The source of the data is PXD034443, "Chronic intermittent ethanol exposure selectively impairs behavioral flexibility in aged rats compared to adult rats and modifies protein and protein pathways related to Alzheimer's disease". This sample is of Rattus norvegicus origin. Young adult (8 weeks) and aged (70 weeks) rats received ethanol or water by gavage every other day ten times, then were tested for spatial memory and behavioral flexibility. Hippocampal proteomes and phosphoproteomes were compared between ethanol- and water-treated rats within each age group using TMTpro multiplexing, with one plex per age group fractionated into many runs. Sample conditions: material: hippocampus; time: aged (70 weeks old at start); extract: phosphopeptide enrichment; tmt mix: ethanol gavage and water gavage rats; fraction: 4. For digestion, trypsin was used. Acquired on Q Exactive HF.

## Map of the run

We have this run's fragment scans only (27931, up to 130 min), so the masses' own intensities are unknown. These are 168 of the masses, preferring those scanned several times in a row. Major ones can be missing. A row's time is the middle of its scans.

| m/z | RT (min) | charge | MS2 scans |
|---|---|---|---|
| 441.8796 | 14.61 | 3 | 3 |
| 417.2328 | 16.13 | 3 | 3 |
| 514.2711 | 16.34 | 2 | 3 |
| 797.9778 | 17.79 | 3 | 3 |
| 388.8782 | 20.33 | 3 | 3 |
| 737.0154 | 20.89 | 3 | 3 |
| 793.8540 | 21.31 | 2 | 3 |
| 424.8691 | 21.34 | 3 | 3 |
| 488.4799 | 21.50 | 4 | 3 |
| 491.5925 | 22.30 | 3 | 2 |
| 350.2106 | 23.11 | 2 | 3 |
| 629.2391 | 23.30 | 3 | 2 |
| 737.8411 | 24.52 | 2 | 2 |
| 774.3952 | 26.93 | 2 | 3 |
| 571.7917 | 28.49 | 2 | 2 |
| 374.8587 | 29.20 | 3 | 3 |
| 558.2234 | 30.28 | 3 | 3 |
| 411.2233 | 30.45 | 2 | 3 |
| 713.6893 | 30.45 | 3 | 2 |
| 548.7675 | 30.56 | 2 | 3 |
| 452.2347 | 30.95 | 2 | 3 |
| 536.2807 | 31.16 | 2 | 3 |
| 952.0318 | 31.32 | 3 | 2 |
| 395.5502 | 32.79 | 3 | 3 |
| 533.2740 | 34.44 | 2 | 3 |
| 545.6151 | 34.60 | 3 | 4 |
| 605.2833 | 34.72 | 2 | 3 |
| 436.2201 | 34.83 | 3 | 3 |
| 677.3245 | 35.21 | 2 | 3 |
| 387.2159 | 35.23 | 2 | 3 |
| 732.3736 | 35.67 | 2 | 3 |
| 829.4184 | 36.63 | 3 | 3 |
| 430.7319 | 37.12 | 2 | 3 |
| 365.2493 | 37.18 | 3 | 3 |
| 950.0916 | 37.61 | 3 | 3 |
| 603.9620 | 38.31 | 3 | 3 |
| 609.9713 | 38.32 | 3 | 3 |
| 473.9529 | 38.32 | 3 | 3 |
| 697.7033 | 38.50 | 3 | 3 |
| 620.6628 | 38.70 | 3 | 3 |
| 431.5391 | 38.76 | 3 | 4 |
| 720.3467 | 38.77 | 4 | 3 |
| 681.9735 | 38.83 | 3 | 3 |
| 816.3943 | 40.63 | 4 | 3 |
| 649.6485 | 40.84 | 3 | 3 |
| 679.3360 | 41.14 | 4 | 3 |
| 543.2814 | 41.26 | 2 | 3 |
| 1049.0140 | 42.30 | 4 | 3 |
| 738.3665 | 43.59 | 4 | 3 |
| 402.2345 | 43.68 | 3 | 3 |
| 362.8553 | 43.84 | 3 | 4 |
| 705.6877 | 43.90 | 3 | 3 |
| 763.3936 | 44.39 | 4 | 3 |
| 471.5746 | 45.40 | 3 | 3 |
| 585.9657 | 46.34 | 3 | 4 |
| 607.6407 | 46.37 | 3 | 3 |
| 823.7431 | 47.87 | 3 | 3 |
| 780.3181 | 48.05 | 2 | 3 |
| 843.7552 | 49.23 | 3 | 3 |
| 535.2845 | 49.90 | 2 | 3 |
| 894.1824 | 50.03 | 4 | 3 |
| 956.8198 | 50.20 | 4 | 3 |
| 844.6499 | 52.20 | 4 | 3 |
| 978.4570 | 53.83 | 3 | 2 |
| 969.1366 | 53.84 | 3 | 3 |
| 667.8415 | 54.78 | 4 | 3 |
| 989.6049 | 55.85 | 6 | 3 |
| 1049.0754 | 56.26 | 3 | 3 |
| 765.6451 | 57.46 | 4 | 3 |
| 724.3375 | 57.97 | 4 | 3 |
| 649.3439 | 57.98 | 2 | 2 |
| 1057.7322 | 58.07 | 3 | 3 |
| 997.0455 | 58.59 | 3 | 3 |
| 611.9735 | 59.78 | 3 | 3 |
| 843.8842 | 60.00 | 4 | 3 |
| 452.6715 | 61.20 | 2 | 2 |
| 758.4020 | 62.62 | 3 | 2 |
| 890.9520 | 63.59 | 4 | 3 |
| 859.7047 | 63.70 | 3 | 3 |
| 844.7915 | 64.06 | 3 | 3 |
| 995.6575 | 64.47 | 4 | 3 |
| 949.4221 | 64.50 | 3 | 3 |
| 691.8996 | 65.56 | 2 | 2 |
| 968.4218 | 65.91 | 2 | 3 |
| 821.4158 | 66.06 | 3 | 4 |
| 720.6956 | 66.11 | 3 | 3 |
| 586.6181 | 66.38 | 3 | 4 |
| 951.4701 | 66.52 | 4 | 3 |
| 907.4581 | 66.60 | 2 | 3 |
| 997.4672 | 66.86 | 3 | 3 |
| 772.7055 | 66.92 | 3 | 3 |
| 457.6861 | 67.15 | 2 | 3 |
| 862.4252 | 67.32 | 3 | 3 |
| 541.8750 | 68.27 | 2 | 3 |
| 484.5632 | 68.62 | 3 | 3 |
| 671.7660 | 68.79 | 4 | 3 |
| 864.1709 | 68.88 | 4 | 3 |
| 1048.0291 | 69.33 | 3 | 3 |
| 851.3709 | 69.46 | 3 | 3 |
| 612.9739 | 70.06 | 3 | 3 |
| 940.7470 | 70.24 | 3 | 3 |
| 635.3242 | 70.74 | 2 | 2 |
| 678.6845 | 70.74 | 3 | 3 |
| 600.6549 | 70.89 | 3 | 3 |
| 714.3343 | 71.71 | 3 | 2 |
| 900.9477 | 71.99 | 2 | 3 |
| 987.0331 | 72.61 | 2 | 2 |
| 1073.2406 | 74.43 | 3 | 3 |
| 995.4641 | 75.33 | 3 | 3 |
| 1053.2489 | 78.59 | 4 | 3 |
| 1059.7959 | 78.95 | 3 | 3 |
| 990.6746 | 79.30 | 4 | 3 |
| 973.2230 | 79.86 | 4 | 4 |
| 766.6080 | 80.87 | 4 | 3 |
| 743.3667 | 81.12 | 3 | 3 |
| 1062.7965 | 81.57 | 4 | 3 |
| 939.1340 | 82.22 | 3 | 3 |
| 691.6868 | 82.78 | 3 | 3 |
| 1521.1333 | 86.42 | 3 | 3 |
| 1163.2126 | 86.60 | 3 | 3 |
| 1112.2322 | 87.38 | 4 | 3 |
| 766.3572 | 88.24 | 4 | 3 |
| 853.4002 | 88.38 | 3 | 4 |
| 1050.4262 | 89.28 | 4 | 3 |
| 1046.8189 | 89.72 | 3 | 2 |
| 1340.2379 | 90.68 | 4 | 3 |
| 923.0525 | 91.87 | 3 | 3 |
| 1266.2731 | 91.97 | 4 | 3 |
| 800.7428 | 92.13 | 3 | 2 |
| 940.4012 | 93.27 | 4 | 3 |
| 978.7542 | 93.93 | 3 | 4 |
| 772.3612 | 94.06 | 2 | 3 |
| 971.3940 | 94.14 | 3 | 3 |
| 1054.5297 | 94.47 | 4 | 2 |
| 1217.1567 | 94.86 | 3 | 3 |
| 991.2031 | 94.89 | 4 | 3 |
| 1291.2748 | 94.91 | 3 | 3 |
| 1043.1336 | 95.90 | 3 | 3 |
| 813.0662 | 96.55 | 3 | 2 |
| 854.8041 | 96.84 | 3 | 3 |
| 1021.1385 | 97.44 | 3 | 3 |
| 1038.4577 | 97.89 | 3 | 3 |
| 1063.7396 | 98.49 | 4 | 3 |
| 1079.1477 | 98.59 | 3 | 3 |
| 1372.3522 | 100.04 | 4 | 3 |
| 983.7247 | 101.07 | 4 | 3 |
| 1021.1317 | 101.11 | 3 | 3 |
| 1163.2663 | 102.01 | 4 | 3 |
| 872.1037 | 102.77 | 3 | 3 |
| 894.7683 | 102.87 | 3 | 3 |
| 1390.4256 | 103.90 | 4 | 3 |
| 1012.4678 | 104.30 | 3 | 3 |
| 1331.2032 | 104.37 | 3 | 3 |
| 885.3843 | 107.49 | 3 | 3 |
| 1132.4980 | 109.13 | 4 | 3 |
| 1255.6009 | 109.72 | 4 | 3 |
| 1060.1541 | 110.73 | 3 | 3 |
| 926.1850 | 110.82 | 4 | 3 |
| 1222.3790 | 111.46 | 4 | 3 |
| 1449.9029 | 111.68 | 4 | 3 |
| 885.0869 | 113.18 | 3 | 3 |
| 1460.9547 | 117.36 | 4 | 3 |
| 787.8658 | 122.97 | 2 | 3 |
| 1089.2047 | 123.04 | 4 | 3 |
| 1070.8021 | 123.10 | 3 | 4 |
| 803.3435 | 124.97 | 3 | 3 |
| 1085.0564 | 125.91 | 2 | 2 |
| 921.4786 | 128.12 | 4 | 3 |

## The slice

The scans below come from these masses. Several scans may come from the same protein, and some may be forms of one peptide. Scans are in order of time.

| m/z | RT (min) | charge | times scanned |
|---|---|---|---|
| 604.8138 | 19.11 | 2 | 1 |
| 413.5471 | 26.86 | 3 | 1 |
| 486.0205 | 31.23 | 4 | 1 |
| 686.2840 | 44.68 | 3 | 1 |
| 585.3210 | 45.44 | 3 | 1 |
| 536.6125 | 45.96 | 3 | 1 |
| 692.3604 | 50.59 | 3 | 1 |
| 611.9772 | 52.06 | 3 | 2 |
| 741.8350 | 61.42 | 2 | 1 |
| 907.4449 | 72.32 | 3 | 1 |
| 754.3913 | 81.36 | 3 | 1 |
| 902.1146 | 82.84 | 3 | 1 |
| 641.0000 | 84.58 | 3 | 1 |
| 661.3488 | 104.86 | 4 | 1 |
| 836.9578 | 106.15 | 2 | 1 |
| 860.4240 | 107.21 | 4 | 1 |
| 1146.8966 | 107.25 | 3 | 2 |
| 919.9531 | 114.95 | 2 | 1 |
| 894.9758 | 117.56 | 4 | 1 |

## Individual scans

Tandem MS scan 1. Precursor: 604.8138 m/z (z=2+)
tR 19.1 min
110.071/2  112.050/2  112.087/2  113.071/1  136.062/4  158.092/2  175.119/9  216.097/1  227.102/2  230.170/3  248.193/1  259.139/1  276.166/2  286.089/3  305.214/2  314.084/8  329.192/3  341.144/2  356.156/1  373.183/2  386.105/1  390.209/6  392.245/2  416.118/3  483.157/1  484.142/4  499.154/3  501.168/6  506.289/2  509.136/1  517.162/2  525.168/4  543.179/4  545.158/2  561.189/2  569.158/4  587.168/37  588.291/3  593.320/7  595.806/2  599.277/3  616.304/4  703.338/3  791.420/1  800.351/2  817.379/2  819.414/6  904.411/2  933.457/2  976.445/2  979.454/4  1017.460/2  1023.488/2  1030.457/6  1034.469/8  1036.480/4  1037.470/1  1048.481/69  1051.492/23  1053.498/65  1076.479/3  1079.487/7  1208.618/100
Assignments: 1208.62 (precursor), 175.12 (y1), 593.32 (b3), 390.21 (y3), 819.41 (b5), 616.30 (y5), 703.34 (y6), 599.28 (y5-NH3), 506.29 (b2), 373.18 (y3-NH3), 392.25 (b1), 112.09 (imm. R-NH3), 595.81 (precursor-H2O^2+), 817.38 (y7), 305.21 (intact tag), 276.17 (y2), 933.46 (b6), 158.09 (y1-NH3), 800.35 (y7-NH3), 259.14 (y2-NH3), 791.42 (a5)
Possible sequences:
1) (tmtpro)-SNSPENTR [highly likely]
From: Phospholipid phosphatase-related protein type 4 (Plppr4, Q7TMB7)

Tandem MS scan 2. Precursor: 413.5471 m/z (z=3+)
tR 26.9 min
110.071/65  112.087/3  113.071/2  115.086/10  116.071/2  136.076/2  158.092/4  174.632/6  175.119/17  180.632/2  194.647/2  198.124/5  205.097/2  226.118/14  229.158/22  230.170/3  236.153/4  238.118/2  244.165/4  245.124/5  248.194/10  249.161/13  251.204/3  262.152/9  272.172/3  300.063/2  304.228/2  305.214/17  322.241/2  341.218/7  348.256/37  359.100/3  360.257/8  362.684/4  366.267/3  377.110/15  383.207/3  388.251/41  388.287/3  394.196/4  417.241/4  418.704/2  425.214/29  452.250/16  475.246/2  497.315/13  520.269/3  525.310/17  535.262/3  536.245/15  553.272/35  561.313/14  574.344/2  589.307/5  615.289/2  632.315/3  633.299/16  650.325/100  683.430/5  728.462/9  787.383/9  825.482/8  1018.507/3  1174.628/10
Assignments: 650.33 (y5), 110.07 (imm. H), 553.27 (y4), 425.21 (y3), 305.21 (intact tag), 525.31 (b2-CH4SO), 175.12 (y1), 452.25 (b1), 633.30 (y5-NH3), 536.25 (y4-NH3), 226.12 (PQ internal), 561.31 (a2), 787.38 (y6), 262.15 (y2), 245.12 (y2-NH3), 198.12 (PQ-CO internal), 589.31 (b2), 158.09 (y1-NH3), 394.20 (y6^2+), 535.26 (y4-H2O), 112.09 (imm. R-NH3), 632.32 (y5-H2O), 136.08 (imm. Y)
Possible sequences:
1) (tmtpro)-M(ox)HPQYSR [almost certain]
From: Hexokinase-1 (Hk1, P05708)

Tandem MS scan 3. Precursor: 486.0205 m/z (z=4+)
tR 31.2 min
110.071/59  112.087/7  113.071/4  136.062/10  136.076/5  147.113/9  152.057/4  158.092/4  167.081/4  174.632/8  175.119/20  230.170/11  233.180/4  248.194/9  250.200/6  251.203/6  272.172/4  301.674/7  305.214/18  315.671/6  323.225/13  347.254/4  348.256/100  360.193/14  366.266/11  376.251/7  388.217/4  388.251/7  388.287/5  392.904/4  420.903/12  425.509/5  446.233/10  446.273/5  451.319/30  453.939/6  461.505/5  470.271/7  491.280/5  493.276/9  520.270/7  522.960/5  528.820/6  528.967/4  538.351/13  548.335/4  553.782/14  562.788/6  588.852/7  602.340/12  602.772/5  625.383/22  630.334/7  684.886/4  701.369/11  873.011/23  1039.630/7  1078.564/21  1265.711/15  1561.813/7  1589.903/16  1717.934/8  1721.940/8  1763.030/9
Assignments: nothing assigned
Possible sequences: no reliable match

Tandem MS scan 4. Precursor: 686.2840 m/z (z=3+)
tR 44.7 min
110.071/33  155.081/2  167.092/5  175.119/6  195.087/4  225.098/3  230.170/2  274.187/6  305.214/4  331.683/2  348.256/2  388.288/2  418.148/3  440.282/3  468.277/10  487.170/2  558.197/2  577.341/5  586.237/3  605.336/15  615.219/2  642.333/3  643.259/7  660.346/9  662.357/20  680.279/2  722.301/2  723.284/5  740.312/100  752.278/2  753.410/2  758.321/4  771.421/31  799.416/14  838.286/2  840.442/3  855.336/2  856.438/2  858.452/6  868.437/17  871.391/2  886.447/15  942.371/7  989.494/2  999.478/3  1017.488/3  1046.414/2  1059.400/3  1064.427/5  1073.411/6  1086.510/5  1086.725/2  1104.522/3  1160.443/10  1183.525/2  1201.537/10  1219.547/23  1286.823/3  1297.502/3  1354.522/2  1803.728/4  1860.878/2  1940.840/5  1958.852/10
Assignments: 740.31 (y6-H3PO4), 110.07 (imm. H), 771.42 (a4), 1219.55 (b8), 662.36 (b3), 868.44 (b5-H2O), 886.45 (b5), 605.34 (b2), 799.42 (b4), 1201.54 (b8-H2O), 1160.44 (y10-H3PO4), 468.28 (b1), 643.26 (y5-H3PO4), 942.37 (y8-H3PO4), 858.45 (a5), 1073.41 (y9-H3PO4), 175.12 (y1), 577.34 (a2), 167.09 (HG-CO internal), 1086.51 (b7-H2O), 195.09 (HG internal), 305.21 (intact tag), 225.10 (HS internal), 440.28 (a1), 1297.50 (y11-H3PO4), 1017.49 (b6), 586.24 (y4-H3PO4), 418.15 (y2), 1104.52 (b7), 999.48 (b6-H2O), 680.28 (precursor-H2O^3+), 855.34 (y7-H3PO4), 838.29 (y6), 487.17 (y3-H3PO4), 1354.52 (y12-H3PO4), 155.08 (PG internal), 331.68 (b3^2+), 989.49 (a6)
Possible sequences:
1) (tmtpro)-YHGHSMSDPGVS(ph)Y(ph)R [almost certain]
From: Pyruvate dehydrogenase E1 component subunit alpha, somatic form, mitochondrial (Pdha1, P26284)

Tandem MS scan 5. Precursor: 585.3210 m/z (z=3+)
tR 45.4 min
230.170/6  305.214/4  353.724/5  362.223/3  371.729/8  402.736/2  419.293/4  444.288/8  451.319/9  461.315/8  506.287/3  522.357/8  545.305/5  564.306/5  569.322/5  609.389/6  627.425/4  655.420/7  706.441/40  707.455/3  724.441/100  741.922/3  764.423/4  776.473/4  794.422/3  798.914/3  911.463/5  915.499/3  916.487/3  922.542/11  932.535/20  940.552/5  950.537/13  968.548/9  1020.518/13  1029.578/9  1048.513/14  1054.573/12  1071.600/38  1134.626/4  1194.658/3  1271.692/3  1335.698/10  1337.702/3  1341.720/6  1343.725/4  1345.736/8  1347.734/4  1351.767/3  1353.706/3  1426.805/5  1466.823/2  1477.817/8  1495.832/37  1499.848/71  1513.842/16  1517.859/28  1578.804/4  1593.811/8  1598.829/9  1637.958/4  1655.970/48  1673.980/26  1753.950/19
Assignments: 724.44 (b4-H3PO4), 706.44 (y4), 932.54 (y6), 1753.95 (precursor), 1048.51 (b6), 1020.52 (a6), 950.54 (b6-H3PO4), 451.32 (y1), 461.32 (b1), 522.36 (y2), 655.42 (b3), 609.39 (y3), 353.72 (y4^2+), 1134.63 (b8-H3PO4), 305.21 (intact tag), 627.43 (a3)
Possible sequences:
1) (tmtpro)-RPPS(ph)PEPSAK(tmtpro) [almost certain]
From: Spectrin beta chain (Sptbn1, A6JQC5)

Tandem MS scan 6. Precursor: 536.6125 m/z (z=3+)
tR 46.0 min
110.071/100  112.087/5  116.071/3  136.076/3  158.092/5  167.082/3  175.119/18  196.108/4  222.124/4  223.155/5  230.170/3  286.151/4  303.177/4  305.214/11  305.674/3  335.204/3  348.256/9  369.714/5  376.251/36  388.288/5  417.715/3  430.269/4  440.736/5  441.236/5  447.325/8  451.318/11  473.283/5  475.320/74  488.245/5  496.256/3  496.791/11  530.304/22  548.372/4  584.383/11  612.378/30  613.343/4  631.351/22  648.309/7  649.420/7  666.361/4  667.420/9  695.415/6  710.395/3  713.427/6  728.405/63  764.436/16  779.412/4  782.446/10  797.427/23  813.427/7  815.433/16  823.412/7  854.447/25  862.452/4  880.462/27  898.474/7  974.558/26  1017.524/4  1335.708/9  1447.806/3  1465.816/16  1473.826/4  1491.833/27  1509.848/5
Assignments: 110.07 (imm. H), 475.32 (b2), 728.41 (y8), 376.25 (b1), 612.38 (b3), 797.43 (y9-H3PO4), 530.30 (y6), 631.35 (y7), 175.12 (y1), 305.21 (intact tag), 584.38 (a3), 782.45 (b5-H3PO4), 348.26 (a1), 447.33 (a2), 898.47 (y10-H3PO4), 713.43 (b4), 695.42 (b4-H2O), 112.09 (imm. R-NH3), 158.09 (y1-NH3), 473.28 (y5), 303.18 (y3), 286.15 (y3-NH3), 613.34 (y7-H2O), 710.40 (y8-H2O)
Possible sequences:
1) (tmtpro)-AVHTS(ph)PTGGLGAR [almost certain]
From: Phospholipid phosphatase-related protein type 4 (Plppr4, Q7TMB7)

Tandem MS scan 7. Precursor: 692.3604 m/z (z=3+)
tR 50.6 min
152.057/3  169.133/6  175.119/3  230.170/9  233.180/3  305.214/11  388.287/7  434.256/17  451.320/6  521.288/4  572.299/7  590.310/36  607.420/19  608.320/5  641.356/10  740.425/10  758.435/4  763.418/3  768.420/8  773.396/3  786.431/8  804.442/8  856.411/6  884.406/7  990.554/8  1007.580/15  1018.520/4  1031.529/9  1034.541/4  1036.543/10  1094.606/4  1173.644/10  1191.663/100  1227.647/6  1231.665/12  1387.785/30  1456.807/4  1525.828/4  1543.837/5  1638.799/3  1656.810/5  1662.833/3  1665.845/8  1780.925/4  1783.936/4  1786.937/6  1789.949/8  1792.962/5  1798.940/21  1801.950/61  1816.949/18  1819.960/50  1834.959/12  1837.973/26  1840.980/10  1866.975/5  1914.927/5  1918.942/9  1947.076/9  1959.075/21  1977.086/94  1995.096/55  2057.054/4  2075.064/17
Assignments: 1191.66 (y8), 590.31 (b3-H3PO4), 1387.79 (y10), 607.42 (y2), 434.26 (b1), 2075.06 (precursor), 1007.58 (y6), 305.21 (intact tag), 1173.64 (y8-H2O), 990.55 (y6-NH3), 786.43 (b5-H3PO4), 884.41 (b5), 451.32 (y1), 856.41 (a5), 1543.84 (y12-H3PO4), 1456.81 (y11-H3PO4), 1094.61 (y7), 521.29 (b2)
Possible sequences:
1) (tmtpro)-ESS(ph)PVPSPTSDRK(tmtpro) [almost certain]
From: Spectrin beta chain (Sptbn1, A6JQC5)

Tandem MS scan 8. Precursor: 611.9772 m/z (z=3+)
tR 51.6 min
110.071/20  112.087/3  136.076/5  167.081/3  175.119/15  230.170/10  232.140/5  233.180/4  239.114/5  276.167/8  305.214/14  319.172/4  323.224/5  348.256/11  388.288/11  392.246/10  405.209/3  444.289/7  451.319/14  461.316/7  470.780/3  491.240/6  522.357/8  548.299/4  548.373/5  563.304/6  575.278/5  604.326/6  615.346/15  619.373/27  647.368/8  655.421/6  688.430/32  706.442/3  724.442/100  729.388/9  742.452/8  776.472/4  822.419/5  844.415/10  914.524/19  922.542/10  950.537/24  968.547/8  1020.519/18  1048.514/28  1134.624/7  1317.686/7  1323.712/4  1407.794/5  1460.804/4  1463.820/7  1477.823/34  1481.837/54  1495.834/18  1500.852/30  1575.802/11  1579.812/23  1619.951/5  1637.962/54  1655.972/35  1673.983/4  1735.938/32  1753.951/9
Relative to scan 5, the neutral mass is about 79.97 Da heavier. Shared peaks include that scan's b1, b3, b6, y1 and y2.
Assignments: 724.44 (b4-H3PO4), 688.43 (y4-H3PO4), 1048.51 (b6), 950.54 (b6-H3PO4), 914.52 (y6-H3PO4), 1020.52 (a6), 305.21 (intact tag), 451.32 (y1), 522.36 (y2), 461.32 (b1), 655.42 (b3), 822.42 (b4), 112.09 (imm. R-NH3)
Possible sequences:
1) (tmtpro)-RPPS(ph)PEPS(ph)AK(tmtpro) [almost certain]
From: Spectrin beta chain (Sptbn1, A6JQC5)

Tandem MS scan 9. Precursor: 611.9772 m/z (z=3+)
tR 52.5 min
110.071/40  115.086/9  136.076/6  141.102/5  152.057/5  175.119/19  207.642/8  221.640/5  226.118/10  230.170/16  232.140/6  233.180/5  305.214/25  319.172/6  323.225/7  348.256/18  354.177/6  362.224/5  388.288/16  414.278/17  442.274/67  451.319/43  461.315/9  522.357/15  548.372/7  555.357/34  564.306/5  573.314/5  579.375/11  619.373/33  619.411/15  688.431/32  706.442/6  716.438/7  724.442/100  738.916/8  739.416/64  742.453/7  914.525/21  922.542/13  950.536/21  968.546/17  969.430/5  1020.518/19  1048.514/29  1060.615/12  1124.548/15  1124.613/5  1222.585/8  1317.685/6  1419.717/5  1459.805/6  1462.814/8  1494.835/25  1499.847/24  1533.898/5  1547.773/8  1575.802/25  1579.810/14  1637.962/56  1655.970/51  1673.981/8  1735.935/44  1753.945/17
The same precursor as scan 8. Recurring here: scan 8's b1, b6, y1 and y2.
Assignments: 724.44 (b4-H3PO4), 451.32 (y1), 688.43 (y4-H3PO4), 1048.51 (b6), 305.21 (intact tag), 950.54 (b6-H3PO4), 914.53 (y6-H3PO4), 1020.52 (a6), 522.36 (y2), 461.32 (b1)
Possible sequences:
1) (tmtpro)-RPPS(ph)PEPS(ph)AK(tmtpro) [almost certain]
From: Spectrin beta chain (Sptbn1, A6JQC5)

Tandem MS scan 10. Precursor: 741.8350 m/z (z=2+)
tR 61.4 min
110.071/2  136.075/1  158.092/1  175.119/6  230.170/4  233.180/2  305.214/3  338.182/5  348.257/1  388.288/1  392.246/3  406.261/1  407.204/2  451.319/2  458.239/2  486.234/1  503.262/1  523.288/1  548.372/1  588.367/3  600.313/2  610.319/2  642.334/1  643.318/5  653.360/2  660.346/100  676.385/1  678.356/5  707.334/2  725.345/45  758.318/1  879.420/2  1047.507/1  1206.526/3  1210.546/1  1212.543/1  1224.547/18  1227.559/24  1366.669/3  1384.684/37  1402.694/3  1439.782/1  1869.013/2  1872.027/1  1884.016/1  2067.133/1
Assignments: 660.35 (y6-H3PO4), 725.35 (b4), 175.12 (y1), 338.18 (y2), 305.21 (intact tag), 392.25 (b1), 879.42 (b6), 707.33 (b4-H2O), 610.32 (b3), 407.20 (y3-H3PO4), 523.29 (b2), 158.09 (y1-NH3), 136.08 (imm. Y), 1047.51 (b8-H3PO4), 758.32 (y6)
Possible sequences:
1) (tmtpro)-SMSDPGVS(ph)YR [almost certain]
From: Pyruvate dehydrogenase E1 component subunit alpha, somatic form, mitochondrial (Pdha1, P26284)

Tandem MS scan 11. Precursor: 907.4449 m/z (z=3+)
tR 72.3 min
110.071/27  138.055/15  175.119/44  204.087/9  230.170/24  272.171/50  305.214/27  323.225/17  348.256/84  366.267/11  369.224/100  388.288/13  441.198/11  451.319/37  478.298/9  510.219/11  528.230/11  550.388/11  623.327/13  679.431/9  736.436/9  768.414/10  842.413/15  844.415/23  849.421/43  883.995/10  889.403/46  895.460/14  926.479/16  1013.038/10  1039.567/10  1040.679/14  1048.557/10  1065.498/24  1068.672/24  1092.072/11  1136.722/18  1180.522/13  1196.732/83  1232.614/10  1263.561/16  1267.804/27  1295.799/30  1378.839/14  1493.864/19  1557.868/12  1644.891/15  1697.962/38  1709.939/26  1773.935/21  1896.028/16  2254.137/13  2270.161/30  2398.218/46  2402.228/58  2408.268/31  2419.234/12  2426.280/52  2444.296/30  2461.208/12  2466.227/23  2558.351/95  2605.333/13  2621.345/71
Assignments: 369.22 (y3), 1196.73 (b5), 272.17 (y2), 175.12 (y1), 849.42 (y8-H3PO4), 1295.80 (b6), 1267.80 (a6), 305.21 (intact tag), 1709.94 (b10-CH4SO), 1065.50 (y10-H3PO4), 1068.67 (b4), 1773.94 (b10), 1493.86 (b8-CH4SO), 1644.89 (b9), 1040.68 (a4), 1378.84 (b7-CH4SO), 1180.52 (y11-H3PO4), 623.33 (y6-H3PO4), 2254.14 (b15-H3PO4), 1557.87 (b8), 478.30 (b3^2+)
Possible sequences:
1) (tmtpro)-K(tmtpro)MSLQVM(ox)DSEPEGQS(ph)PPR [almost certain]
From: Phospholipid phosphatase-related protein type 4 (Plppr4, Q7TMB7)

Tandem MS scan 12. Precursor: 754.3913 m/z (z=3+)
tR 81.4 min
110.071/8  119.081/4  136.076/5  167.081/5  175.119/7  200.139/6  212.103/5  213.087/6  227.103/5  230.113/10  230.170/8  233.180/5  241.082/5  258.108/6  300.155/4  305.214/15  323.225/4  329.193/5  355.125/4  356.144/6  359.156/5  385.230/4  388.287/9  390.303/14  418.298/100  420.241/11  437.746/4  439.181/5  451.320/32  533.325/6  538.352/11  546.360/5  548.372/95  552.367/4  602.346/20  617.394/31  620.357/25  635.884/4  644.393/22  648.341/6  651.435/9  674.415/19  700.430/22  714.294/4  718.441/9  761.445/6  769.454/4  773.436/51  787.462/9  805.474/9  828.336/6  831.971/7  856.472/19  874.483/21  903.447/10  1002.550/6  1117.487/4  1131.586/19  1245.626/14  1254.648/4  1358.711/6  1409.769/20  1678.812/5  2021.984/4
Assignments: 418.30 (b1), 548.37 (y2), 773.44 (b4), 451.32 (y1), 617.39 (y3-H3PO4), 644.39 (b3), 874.48 (b5), 1131.59 (b7), 856.47 (b5-H2O), 305.21 (intact tag), 1245.63 (b8), 390.30 (a1), 903.45 (y5), 230.11 (TQ internal), 718.44 (y4-H3PO4), 805.47 (y5-H3PO4), 1002.55 (b6), 356.14 (PEE internal), 258.11 (QE internal), 1358.71 (b9), 359.16 (ETQ internal), 227.10 (PE internal), 212.10 (TQ-H2O internal), 714.29 (PEETQE internal)
Possible sequences:
1) (tmtpro)-IPEETQENISTS(ph)PK(tmtpro) [highly likely]
From: Phospholipid phosphatase-related protein type 4 (Plppr4, Q7TMB7)

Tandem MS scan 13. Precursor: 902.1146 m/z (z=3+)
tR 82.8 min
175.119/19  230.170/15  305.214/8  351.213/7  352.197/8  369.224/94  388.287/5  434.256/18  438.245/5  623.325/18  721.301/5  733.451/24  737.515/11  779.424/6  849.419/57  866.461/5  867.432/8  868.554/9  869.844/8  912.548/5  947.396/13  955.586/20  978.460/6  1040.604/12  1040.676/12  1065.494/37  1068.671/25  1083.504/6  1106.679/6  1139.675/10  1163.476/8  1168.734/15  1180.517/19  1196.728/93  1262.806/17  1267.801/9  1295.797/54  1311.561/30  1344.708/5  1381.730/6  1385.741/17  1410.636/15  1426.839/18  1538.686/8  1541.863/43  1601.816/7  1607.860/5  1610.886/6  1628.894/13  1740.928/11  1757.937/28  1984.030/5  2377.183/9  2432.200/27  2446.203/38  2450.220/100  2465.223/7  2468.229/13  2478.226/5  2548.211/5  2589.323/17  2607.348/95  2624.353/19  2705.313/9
Compared with scan 11, this peptide measures about 15.99 Da lighter. The peaks in common include scan 11's b4, b5, b6, y1 and y3. Moved by the same mass: that scan's b8 to 1541.86, b9 to 1628.89, b10 to 1757.94.
Assignments: 369.22 (y3), 1196.73 (b5), 849.42 (y8-H3PO4), 1295.80 (b6), 1541.86 (b8), 1065.49 (y10-H3PO4), 1311.56 (y12-H3PO4), 1757.94 (b10), 1068.67 (b4), 955.59 (b3), 175.12 (y1), 1180.52 (y11-H3PO4), 1426.84 (b7), 623.33 (y6-H3PO4), 1410.64 (y13-H3PO4), 1168.73 (a5), 1628.89 (b9), 947.40 (y8), 1040.68 (a4), 737.52 (b1), 1267.80 (a6), 868.55 (b2), 305.21 (intact tag), 1163.48 (y10), 352.20 (y3-NH3), 1538.69 (y14-H3PO4), 351.21 (y3-H2O), 1610.89 (b9-H2O), 978.46 (y9-H3PO4), 1984.03 (b12), 438.25 (y4-H3PO4), 721.30 (y6)
Possible sequences:
1) (tmtpro)-K(tmtpro)MSLQVMDSEPEGQS(ph)PPR [almost certain]
From: Phospholipid phosphatase-related protein type 4 (Plppr4, Q7TMB7)

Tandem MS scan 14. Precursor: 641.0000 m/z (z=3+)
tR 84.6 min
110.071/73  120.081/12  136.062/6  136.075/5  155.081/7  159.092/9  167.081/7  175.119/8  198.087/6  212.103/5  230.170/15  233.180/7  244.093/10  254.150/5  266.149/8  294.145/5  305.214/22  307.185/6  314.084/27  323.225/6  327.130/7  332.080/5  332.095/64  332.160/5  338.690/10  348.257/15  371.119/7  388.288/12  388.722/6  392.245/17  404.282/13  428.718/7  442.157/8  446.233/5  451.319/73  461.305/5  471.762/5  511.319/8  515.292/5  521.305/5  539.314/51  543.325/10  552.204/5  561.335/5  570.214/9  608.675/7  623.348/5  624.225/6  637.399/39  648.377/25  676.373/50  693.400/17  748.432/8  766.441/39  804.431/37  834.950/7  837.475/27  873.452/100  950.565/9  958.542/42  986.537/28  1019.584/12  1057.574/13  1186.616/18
Assignments: 873.45 (b5-H3PO4), 110.07 (imm. H), 451.32 (y1), 539.31 (b2), 676.37 (b3), 637.40 (y2), 766.44 (y3), 804.43 (b4), 986.54 (b6-H3PO4), 837.48 (y4), 648.38 (a3), 305.21 (intact tag), 1186.62 (b8-H3PO4), 392.25 (b1), 1057.57 (b7-H3PO4), 120.08 (imm. F), 1019.58 (y6-H3PO4), 338.69 (b3^2+), 950.57 (y5), 159.09 (imm. W), 511.32 (a2), 748.43 (y3-H2O), 521.31 (b2-H2O)
Possible sequences:
1) (tmtpro)-SFHQS(ph)LAEWK(tmtpro) [almost certain]
From: Sodium/potassium-transporting ATPase subunit beta-3 (Atp1b3, Q63377)

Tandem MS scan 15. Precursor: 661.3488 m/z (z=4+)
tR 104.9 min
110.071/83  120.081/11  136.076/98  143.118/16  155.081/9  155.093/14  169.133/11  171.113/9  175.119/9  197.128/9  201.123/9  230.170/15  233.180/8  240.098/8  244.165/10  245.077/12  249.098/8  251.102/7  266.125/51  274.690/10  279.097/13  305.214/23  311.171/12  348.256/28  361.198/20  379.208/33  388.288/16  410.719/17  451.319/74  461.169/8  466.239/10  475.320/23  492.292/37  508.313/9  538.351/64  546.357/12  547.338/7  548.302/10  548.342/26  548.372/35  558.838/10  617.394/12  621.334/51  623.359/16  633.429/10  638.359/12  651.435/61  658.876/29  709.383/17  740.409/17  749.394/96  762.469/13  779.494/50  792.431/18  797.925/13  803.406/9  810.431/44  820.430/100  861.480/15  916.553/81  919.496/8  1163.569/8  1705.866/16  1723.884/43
Assignments: 820.43 (b7), 136.08 (imm. Y), 749.39 (b6), 110.07 (imm. H), 916.55 (y5), 451.32 (y1), 538.35 (y2), 651.44 (y3), 266.13 (b2), 621.33 (b5), 779.49 (y4), 1723.88 (y12), 492.29 (b4), 379.21 (b3), 658.88 (y9^2+), 305.21 (intact tag), 361.20 (b3-H2O), 792.43 (a7), 740.41 (y10^2+), 410.72 (b7^2+), 1705.87 (y12-H2O), 623.36 (y8^2+), 143.12 (AV-CO internal), 762.47 (y4-NH3), 797.93 (y11^2+), 279.10 (DY internal), 311.17 (b5^2+), 245.08 (ED internal), 466.24 (TVHQ internal), 558.84 (y7^2+), 633.43 (y3-H2O), 508.31 (y6^2+), 803.41 (b7-NH3), 201.12 (TV internal), 171.11 (AV internal), 1163.57 (b10), 249.10 (b2-NH3), 919.50 (b8), 251.10 (DY-CO internal)
Possible sequences:
1) HQILEQAVEDYAETVHQLSK(tmtpro) [almost certain]
From: Spectrin beta chain (Sptbn1, A6JQC5)

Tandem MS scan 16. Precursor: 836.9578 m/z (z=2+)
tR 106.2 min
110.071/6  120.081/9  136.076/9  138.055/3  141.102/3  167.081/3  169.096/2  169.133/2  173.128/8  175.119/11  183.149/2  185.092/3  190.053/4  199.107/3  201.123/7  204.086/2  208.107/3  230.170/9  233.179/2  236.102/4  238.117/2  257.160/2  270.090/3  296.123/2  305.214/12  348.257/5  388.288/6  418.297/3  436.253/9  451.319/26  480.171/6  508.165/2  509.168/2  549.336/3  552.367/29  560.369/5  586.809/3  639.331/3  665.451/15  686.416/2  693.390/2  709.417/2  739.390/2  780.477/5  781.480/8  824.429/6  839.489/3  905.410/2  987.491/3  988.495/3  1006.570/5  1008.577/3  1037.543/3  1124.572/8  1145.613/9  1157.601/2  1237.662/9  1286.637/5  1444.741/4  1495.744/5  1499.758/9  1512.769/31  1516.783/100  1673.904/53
Assignments: 305.21 (intact tag), 175.12 (y1), 1237.66 (y11), 136.08 (imm. Y), 436.25 (b1), 1124.57 (y10), 824.43 (b5), 1286.64 (b9), 988.50 (b6 isotope), 1037.54 (y9), 549.34 (b2), 987.49 (b6), 686.42 (y6), 1157.60 (b8), 693.39 (b4), 257.16 (y2-NH3)
Possible sequences:
1) (tmtpro)-MISGMYLGEIVR [highly likely]
From: Hexokinase-1 (Hk1, P05708) (or a close relative)

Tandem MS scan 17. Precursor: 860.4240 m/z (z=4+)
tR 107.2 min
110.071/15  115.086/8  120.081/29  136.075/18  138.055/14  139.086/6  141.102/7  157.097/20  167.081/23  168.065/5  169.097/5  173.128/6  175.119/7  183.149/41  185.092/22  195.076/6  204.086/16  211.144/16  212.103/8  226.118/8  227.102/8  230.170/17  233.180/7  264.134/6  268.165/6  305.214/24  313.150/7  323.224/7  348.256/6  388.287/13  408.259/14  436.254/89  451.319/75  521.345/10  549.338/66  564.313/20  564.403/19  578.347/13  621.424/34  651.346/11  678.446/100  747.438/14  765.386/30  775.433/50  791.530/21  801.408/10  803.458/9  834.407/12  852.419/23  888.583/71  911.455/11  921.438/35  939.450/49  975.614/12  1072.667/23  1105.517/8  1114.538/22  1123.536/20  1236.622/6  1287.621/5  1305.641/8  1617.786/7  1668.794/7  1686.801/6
Assignments: 678.45 (y4), 436.25 (b1), 451.32 (y1), 888.58 (y6), 939.45 (b6), 183.15 (PL-CO internal), 921.44 (b6-H2O), 621.42 (y3), 765.39 (b4), 120.08 (imm. F), 305.21 (intact tag), 1072.67 (y8), 852.42 (b5), 167.08 (SP-H2O internal), 185.09 (SP internal), 791.53 (y5), 1123.54 (b8), 564.31 (b2), 157.10 (SP-CO internal), 564.40 (y2), 211.14 (PL internal), 408.26 (a1), 975.61 (y7), 834.41 (b5-H2O), 651.35 (b3), 911.46 (a6), 212.10 (PN internal), 1305.64 (b10-H3PO4), 1105.52 (b8-H2O), 313.15 (PNT internal), 1617.79 (b13-H3PO4), 1236.62 (b9), 268.17 (PLG internal)
Possible sequences:
1) (tmtpro)-MQSNSSPSIS(ph)PNTSFASDGSPSPLGGLK(tmtpro) [more likely than not]
2) (tmtpro)-MQSNSSPSISPNTSFASDGS(ph)PSPLGGLK(tmtpro) [less likely]
3) (tmtpro)-MQSNSSPSISPNTSFAS(ph)DGSPSPLGGLK(tmtpro) [less likely]
4) (tmtpro)-MQSNSSPSISPNTS(ph)FASDGSPSPLGGLK(tmtpro) [less likely]
Same sequence; the site is what is uncertain.
From: 5'-3' exoribonuclease (Xrn2, A6K799)

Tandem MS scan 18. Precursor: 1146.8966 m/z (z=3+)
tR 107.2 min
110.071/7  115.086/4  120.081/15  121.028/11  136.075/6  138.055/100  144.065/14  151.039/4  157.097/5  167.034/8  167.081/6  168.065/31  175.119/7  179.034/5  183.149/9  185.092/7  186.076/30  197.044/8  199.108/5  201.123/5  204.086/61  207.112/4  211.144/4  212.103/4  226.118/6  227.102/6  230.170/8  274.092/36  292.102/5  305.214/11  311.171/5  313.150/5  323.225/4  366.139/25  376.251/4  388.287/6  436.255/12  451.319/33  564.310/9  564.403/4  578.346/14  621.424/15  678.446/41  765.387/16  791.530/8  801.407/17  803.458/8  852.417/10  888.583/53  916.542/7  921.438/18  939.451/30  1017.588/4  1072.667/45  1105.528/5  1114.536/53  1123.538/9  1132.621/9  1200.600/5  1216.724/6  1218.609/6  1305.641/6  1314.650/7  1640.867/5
Assignments: 888.58 (y6), 1072.67 (y8), 678.45 (y4), 451.32 (y1), 939.45 (b6), 921.44 (b6-H2O), 765.39 (b4), 120.08 (imm. F), 621.42 (y3), 436.26 (b1), 305.21 (intact tag), 852.42 (b5), 1123.54 (b8), 564.31 (b2), 791.53 (y5), 1305.64 (b10-H3PO4), 1216.72 (y10), 1218.61 (b9-H2O), 1105.53 (b8-H2O), 313.15 (PNT internal), 564.40 (y2)
Possible sequences:
1) (tmtpro)-MQSNSSPSIS(ph)PNTSFASDGSPSPLGGLK(tmtpro) [more likely than not]
2) (tmtpro)-MQSNSSPSISPNTS(ph)FASDGSPSPLGGLK(tmtpro) [less likely]
3) (tmtpro)-MQSNSSPSISPNTSFAS(ph)DGSPSPLGGLK(tmtpro) [less likely]
Same sequence; the site is what is uncertain.
From: 5'-3' exoribonuclease (Xrn2, A6K799)

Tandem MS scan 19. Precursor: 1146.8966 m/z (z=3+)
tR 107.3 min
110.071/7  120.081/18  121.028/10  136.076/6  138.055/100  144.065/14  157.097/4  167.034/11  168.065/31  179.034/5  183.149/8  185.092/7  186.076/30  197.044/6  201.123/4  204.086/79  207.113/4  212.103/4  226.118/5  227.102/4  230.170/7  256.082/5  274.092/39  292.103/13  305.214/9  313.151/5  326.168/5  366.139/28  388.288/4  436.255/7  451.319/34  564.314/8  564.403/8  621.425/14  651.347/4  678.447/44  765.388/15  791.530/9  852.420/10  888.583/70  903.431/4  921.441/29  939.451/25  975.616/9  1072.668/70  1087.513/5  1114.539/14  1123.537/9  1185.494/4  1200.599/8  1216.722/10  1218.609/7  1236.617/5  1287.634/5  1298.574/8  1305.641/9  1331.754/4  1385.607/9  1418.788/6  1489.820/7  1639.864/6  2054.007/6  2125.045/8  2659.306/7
Assignments: 888.58 (y6), 1072.67 (y8), 678.45 (y4), 451.32 (y1), 921.44 (b6-H2O), 939.45 (b6), 120.08 (imm. F), 765.39 (b4), 621.43 (y3), 852.42 (b5), 1216.72 (y10), 1385.61 (b10-H2O), 1305.64 (b10-H3PO4), 305.21 (intact tag), 975.62 (y7), 1123.54 (b8), 791.53 (y5), 564.31 (b2), 564.40 (y2), 185.09 (SP internal), 436.26 (b1), 1218.61 (b9-H2O), 1489.82 (y13), 1418.79 (y12), 1236.62 (b9), 313.15 (PNT internal), 651.35 (b3), 157.10 (SP-CO internal), 201.12 (SI internal), 1331.75 (y11), 212.10 (PN internal)
Possible sequences:
1) (tmtpro)-MQSNSSPSIS(ph)PNTSFASDGSPSPLGGLK(tmtpro) [more likely than not]
2) (tmtpro)-MQSNSSPSISPNTS(ph)FASDGSPSPLGGLK(tmtpro) [less likely]
3) (tmtpro)-MQSNSSPSISPNT(ph)SFASDGSPSPLGGLK(tmtpro) [less likely]
Same sequence; the site is what is uncertain.
From: 5'-3' exoribonuclease (Xrn2, A6K799)

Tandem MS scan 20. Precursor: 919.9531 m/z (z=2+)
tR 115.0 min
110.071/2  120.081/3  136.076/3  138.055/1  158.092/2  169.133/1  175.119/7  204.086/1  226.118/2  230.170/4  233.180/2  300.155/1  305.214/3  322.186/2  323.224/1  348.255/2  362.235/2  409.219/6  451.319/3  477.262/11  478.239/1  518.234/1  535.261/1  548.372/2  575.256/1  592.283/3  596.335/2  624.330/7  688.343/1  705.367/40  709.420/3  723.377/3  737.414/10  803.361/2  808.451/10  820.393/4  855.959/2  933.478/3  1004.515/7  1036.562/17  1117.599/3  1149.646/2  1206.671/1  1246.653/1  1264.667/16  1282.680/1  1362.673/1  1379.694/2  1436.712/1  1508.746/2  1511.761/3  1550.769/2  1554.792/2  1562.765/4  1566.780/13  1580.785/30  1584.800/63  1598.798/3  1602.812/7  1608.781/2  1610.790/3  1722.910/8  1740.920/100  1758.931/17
Assignments: 705.37 (y7-H3PO4), 1036.56 (b7), 1264.67 (y12-H3PO4), 477.26 (b2), 737.41 (b4), 808.45 (b5), 624.33 (b3), 175.12 (y1), 1004.52 (y10-H3PO4), 409.22 (y3), 820.39 (y8-H3PO4), 592.28 (y6-H3PO4), 933.48 (y9-H3PO4), 120.08 (imm. F), 1117.60 (y11-H3PO4), 305.21 (intact tag), 709.42 (a4), 596.34 (a3), 1149.65 (b8), 1379.69 (y13-H3PO4), 322.19 (y2), 362.24 (b1), 158.09 (y1-NH3), 535.26 (y5-H3PO4), 1206.67 (b9), 300.16 (ALD internal), 478.24 (y4-H3PO4)
Possible sequences:
1) (tmtpro)-GDFIALDLGGS(ph)SFR [highly likely]
From: Hexokinase-1 (Hk1, P05708)

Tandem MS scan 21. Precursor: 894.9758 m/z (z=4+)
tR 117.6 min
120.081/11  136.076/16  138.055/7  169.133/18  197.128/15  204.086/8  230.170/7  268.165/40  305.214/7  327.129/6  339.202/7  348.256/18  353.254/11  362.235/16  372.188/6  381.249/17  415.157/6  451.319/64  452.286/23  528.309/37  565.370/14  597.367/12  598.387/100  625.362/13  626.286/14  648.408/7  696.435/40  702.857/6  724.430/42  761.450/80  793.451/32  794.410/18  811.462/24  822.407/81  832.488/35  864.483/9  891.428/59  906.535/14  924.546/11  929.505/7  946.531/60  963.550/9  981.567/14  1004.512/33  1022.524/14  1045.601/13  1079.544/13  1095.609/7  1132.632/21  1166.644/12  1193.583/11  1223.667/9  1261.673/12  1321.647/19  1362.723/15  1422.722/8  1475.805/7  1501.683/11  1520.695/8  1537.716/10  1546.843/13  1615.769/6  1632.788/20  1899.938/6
Assignments: 598.39 (y2), 822.41 (b5), 761.45 (y3), 451.32 (y1), 946.53 (y5), 891.43 (b6-H2O), 724.43 (b5-H3PO4), 268.17 (PVA internal), 528.31 (b3-H3PO4), 832.49 (y4), 1004.51 (b7-H2O), 811.46 (b6-H3PO4), 452.29 (PVAIA internal), 1132.63 (y7), 1632.79 (b13-H2O), 1321.65 (b10), 794.41 (a5), 169.13 (PV-CO internal), 381.25 (LPVA internal), 136.08 (imm. Y), 362.24 (b1), 1362.72 (y9), 197.13 (PV internal), 565.37 (PVAIAL internal), 1022.52 (b7), 981.57 (b8-H3PO4), 626.29 (b3), 625.36 (b4-H3PO4), 1045.60 (y6), 1546.84 (y11), 1079.54 (b8), 1261.67 (y8), 120.08 (imm. F), 924.55 (b7-H3PO4), 1193.58 (b9), 1537.72 (b12), 1223.67 (b10-H3PO4), 1520.70 (b12-NH3), 1475.81 (y10), 305.21 (intact tag), 1095.61 (b9-H3PO4), 929.51 (y5-NH3), 372.19 (SLGN internal), 1899.94 (b16-H2O), 415.16 (GNQD internal)
Possible sequences:
1) (tmtpro)-GPS(ph)PVSLGNQDTLPVAIALTESVNAYFK(tmtpro) [almost certain]
From: F-BAR domain only protein 2 (Fcho2, D3ZYR1)

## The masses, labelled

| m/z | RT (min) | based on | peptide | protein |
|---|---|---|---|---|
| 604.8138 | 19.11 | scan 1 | (tmtpro)-SNSPENTR | Plppr4 |
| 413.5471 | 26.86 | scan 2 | (tmtpro)-M(ox)HPQYSR | Hk1 |
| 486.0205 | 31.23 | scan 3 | unknown | - |
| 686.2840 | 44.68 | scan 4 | (tmtpro)-YHGHSMSDPGVS(ph)Y(ph)R | Pdha1 |
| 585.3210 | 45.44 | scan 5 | (tmtpro)-RPPS(ph)PEPSAK(tmtpro) | Sptbn1 |
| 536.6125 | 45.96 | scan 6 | (tmtpro)-AVHTS(ph)PTGGLGAR | Plppr4 |
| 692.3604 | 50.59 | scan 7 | (tmtpro)-ESS(ph)PVPSPTSDRK(tmtpro) | Sptbn1 |
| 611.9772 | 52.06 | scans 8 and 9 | (tmtpro)-RPPS(ph)PEPS(ph)AK(tmtpro) | Sptbn1 |
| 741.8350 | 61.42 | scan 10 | (tmtpro)-SMSDPGVS(ph)YR | Pdha1 |
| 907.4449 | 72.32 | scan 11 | (tmtpro)-K(tmtpro)MSLQVM(ox)DSEPEGQS(ph)PPR | Plppr4 |
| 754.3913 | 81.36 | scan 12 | (tmtpro)-IPEETQENISTS(ph)PK(tmtpro) | Plppr4 |
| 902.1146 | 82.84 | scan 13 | (tmtpro)-K(tmtpro)MSLQVMDSEPEGQS(ph)PPR | Plppr4 |
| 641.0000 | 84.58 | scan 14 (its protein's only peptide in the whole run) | (tmtpro)-SFHQS(ph)LAEWK(tmtpro) | Atp1b3 (rests on one peptide) |
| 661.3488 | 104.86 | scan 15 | HQILEQAVEDYAETVHQLSK(tmtpro) | Sptbn1 |
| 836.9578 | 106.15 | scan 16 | (tmtpro)-MISGMYLGEIVR | Hk1 (or a close relative) |
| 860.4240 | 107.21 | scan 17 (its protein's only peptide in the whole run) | (tmtpro)-MQSNSSPSIS(ph)PNTSFASDGSPSPLGGLK(tmtpro) (site uncertain) | Xrn2 (rests on one peptide) |
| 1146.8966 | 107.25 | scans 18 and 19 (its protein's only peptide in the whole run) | (tmtpro)-MQSNSSPSIS(ph)PNTSFASDGSPSPLGGLK(tmtpro) (site uncertain) | Xrn2 (rests on one peptide) |
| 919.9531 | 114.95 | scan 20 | (tmtpro)-GDFIALDLGGS(ph)SFR | Hk1 |
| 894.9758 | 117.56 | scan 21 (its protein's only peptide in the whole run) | (tmtpro)-GPS(ph)PVSLGNQDTLPVAIALTESVNAYFK(tmtpro) | Fcho2 (rests on one peptide) |

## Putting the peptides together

- Scans 1, 6, 11, 12 and 13: 4 peptides of Phospholipid phosphatase-related protein type 4 (Plppr4, Q7TMB7). These scans cover residues 33-45, 460-477, 538-551 and 744-751 of its 766 residues.
- Scans 2, 16 and 20: 3 peptides of Hexokinase-1 (Hk1, P05708). These scans cover residues 78-91, 419-425 and 744-755 of its 918 residues. 1 of the peptides could also come from a close relative.
- Scans 4 and 10: 2 peptides of Pyruvate dehydrogenase E1 component subunit alpha, somatic form, mitochondrial (Pdha1, P26284). These scans cover residues 289-302 of its 390 residues.
- Scans 5, 7, 8, 9 and 15: 3 peptides of Spectrin beta chain (Sptbn1, A6JQC5). These scans cover residues 1634-1653, 2099-2108 and 2162-2174 of its 2363 residues.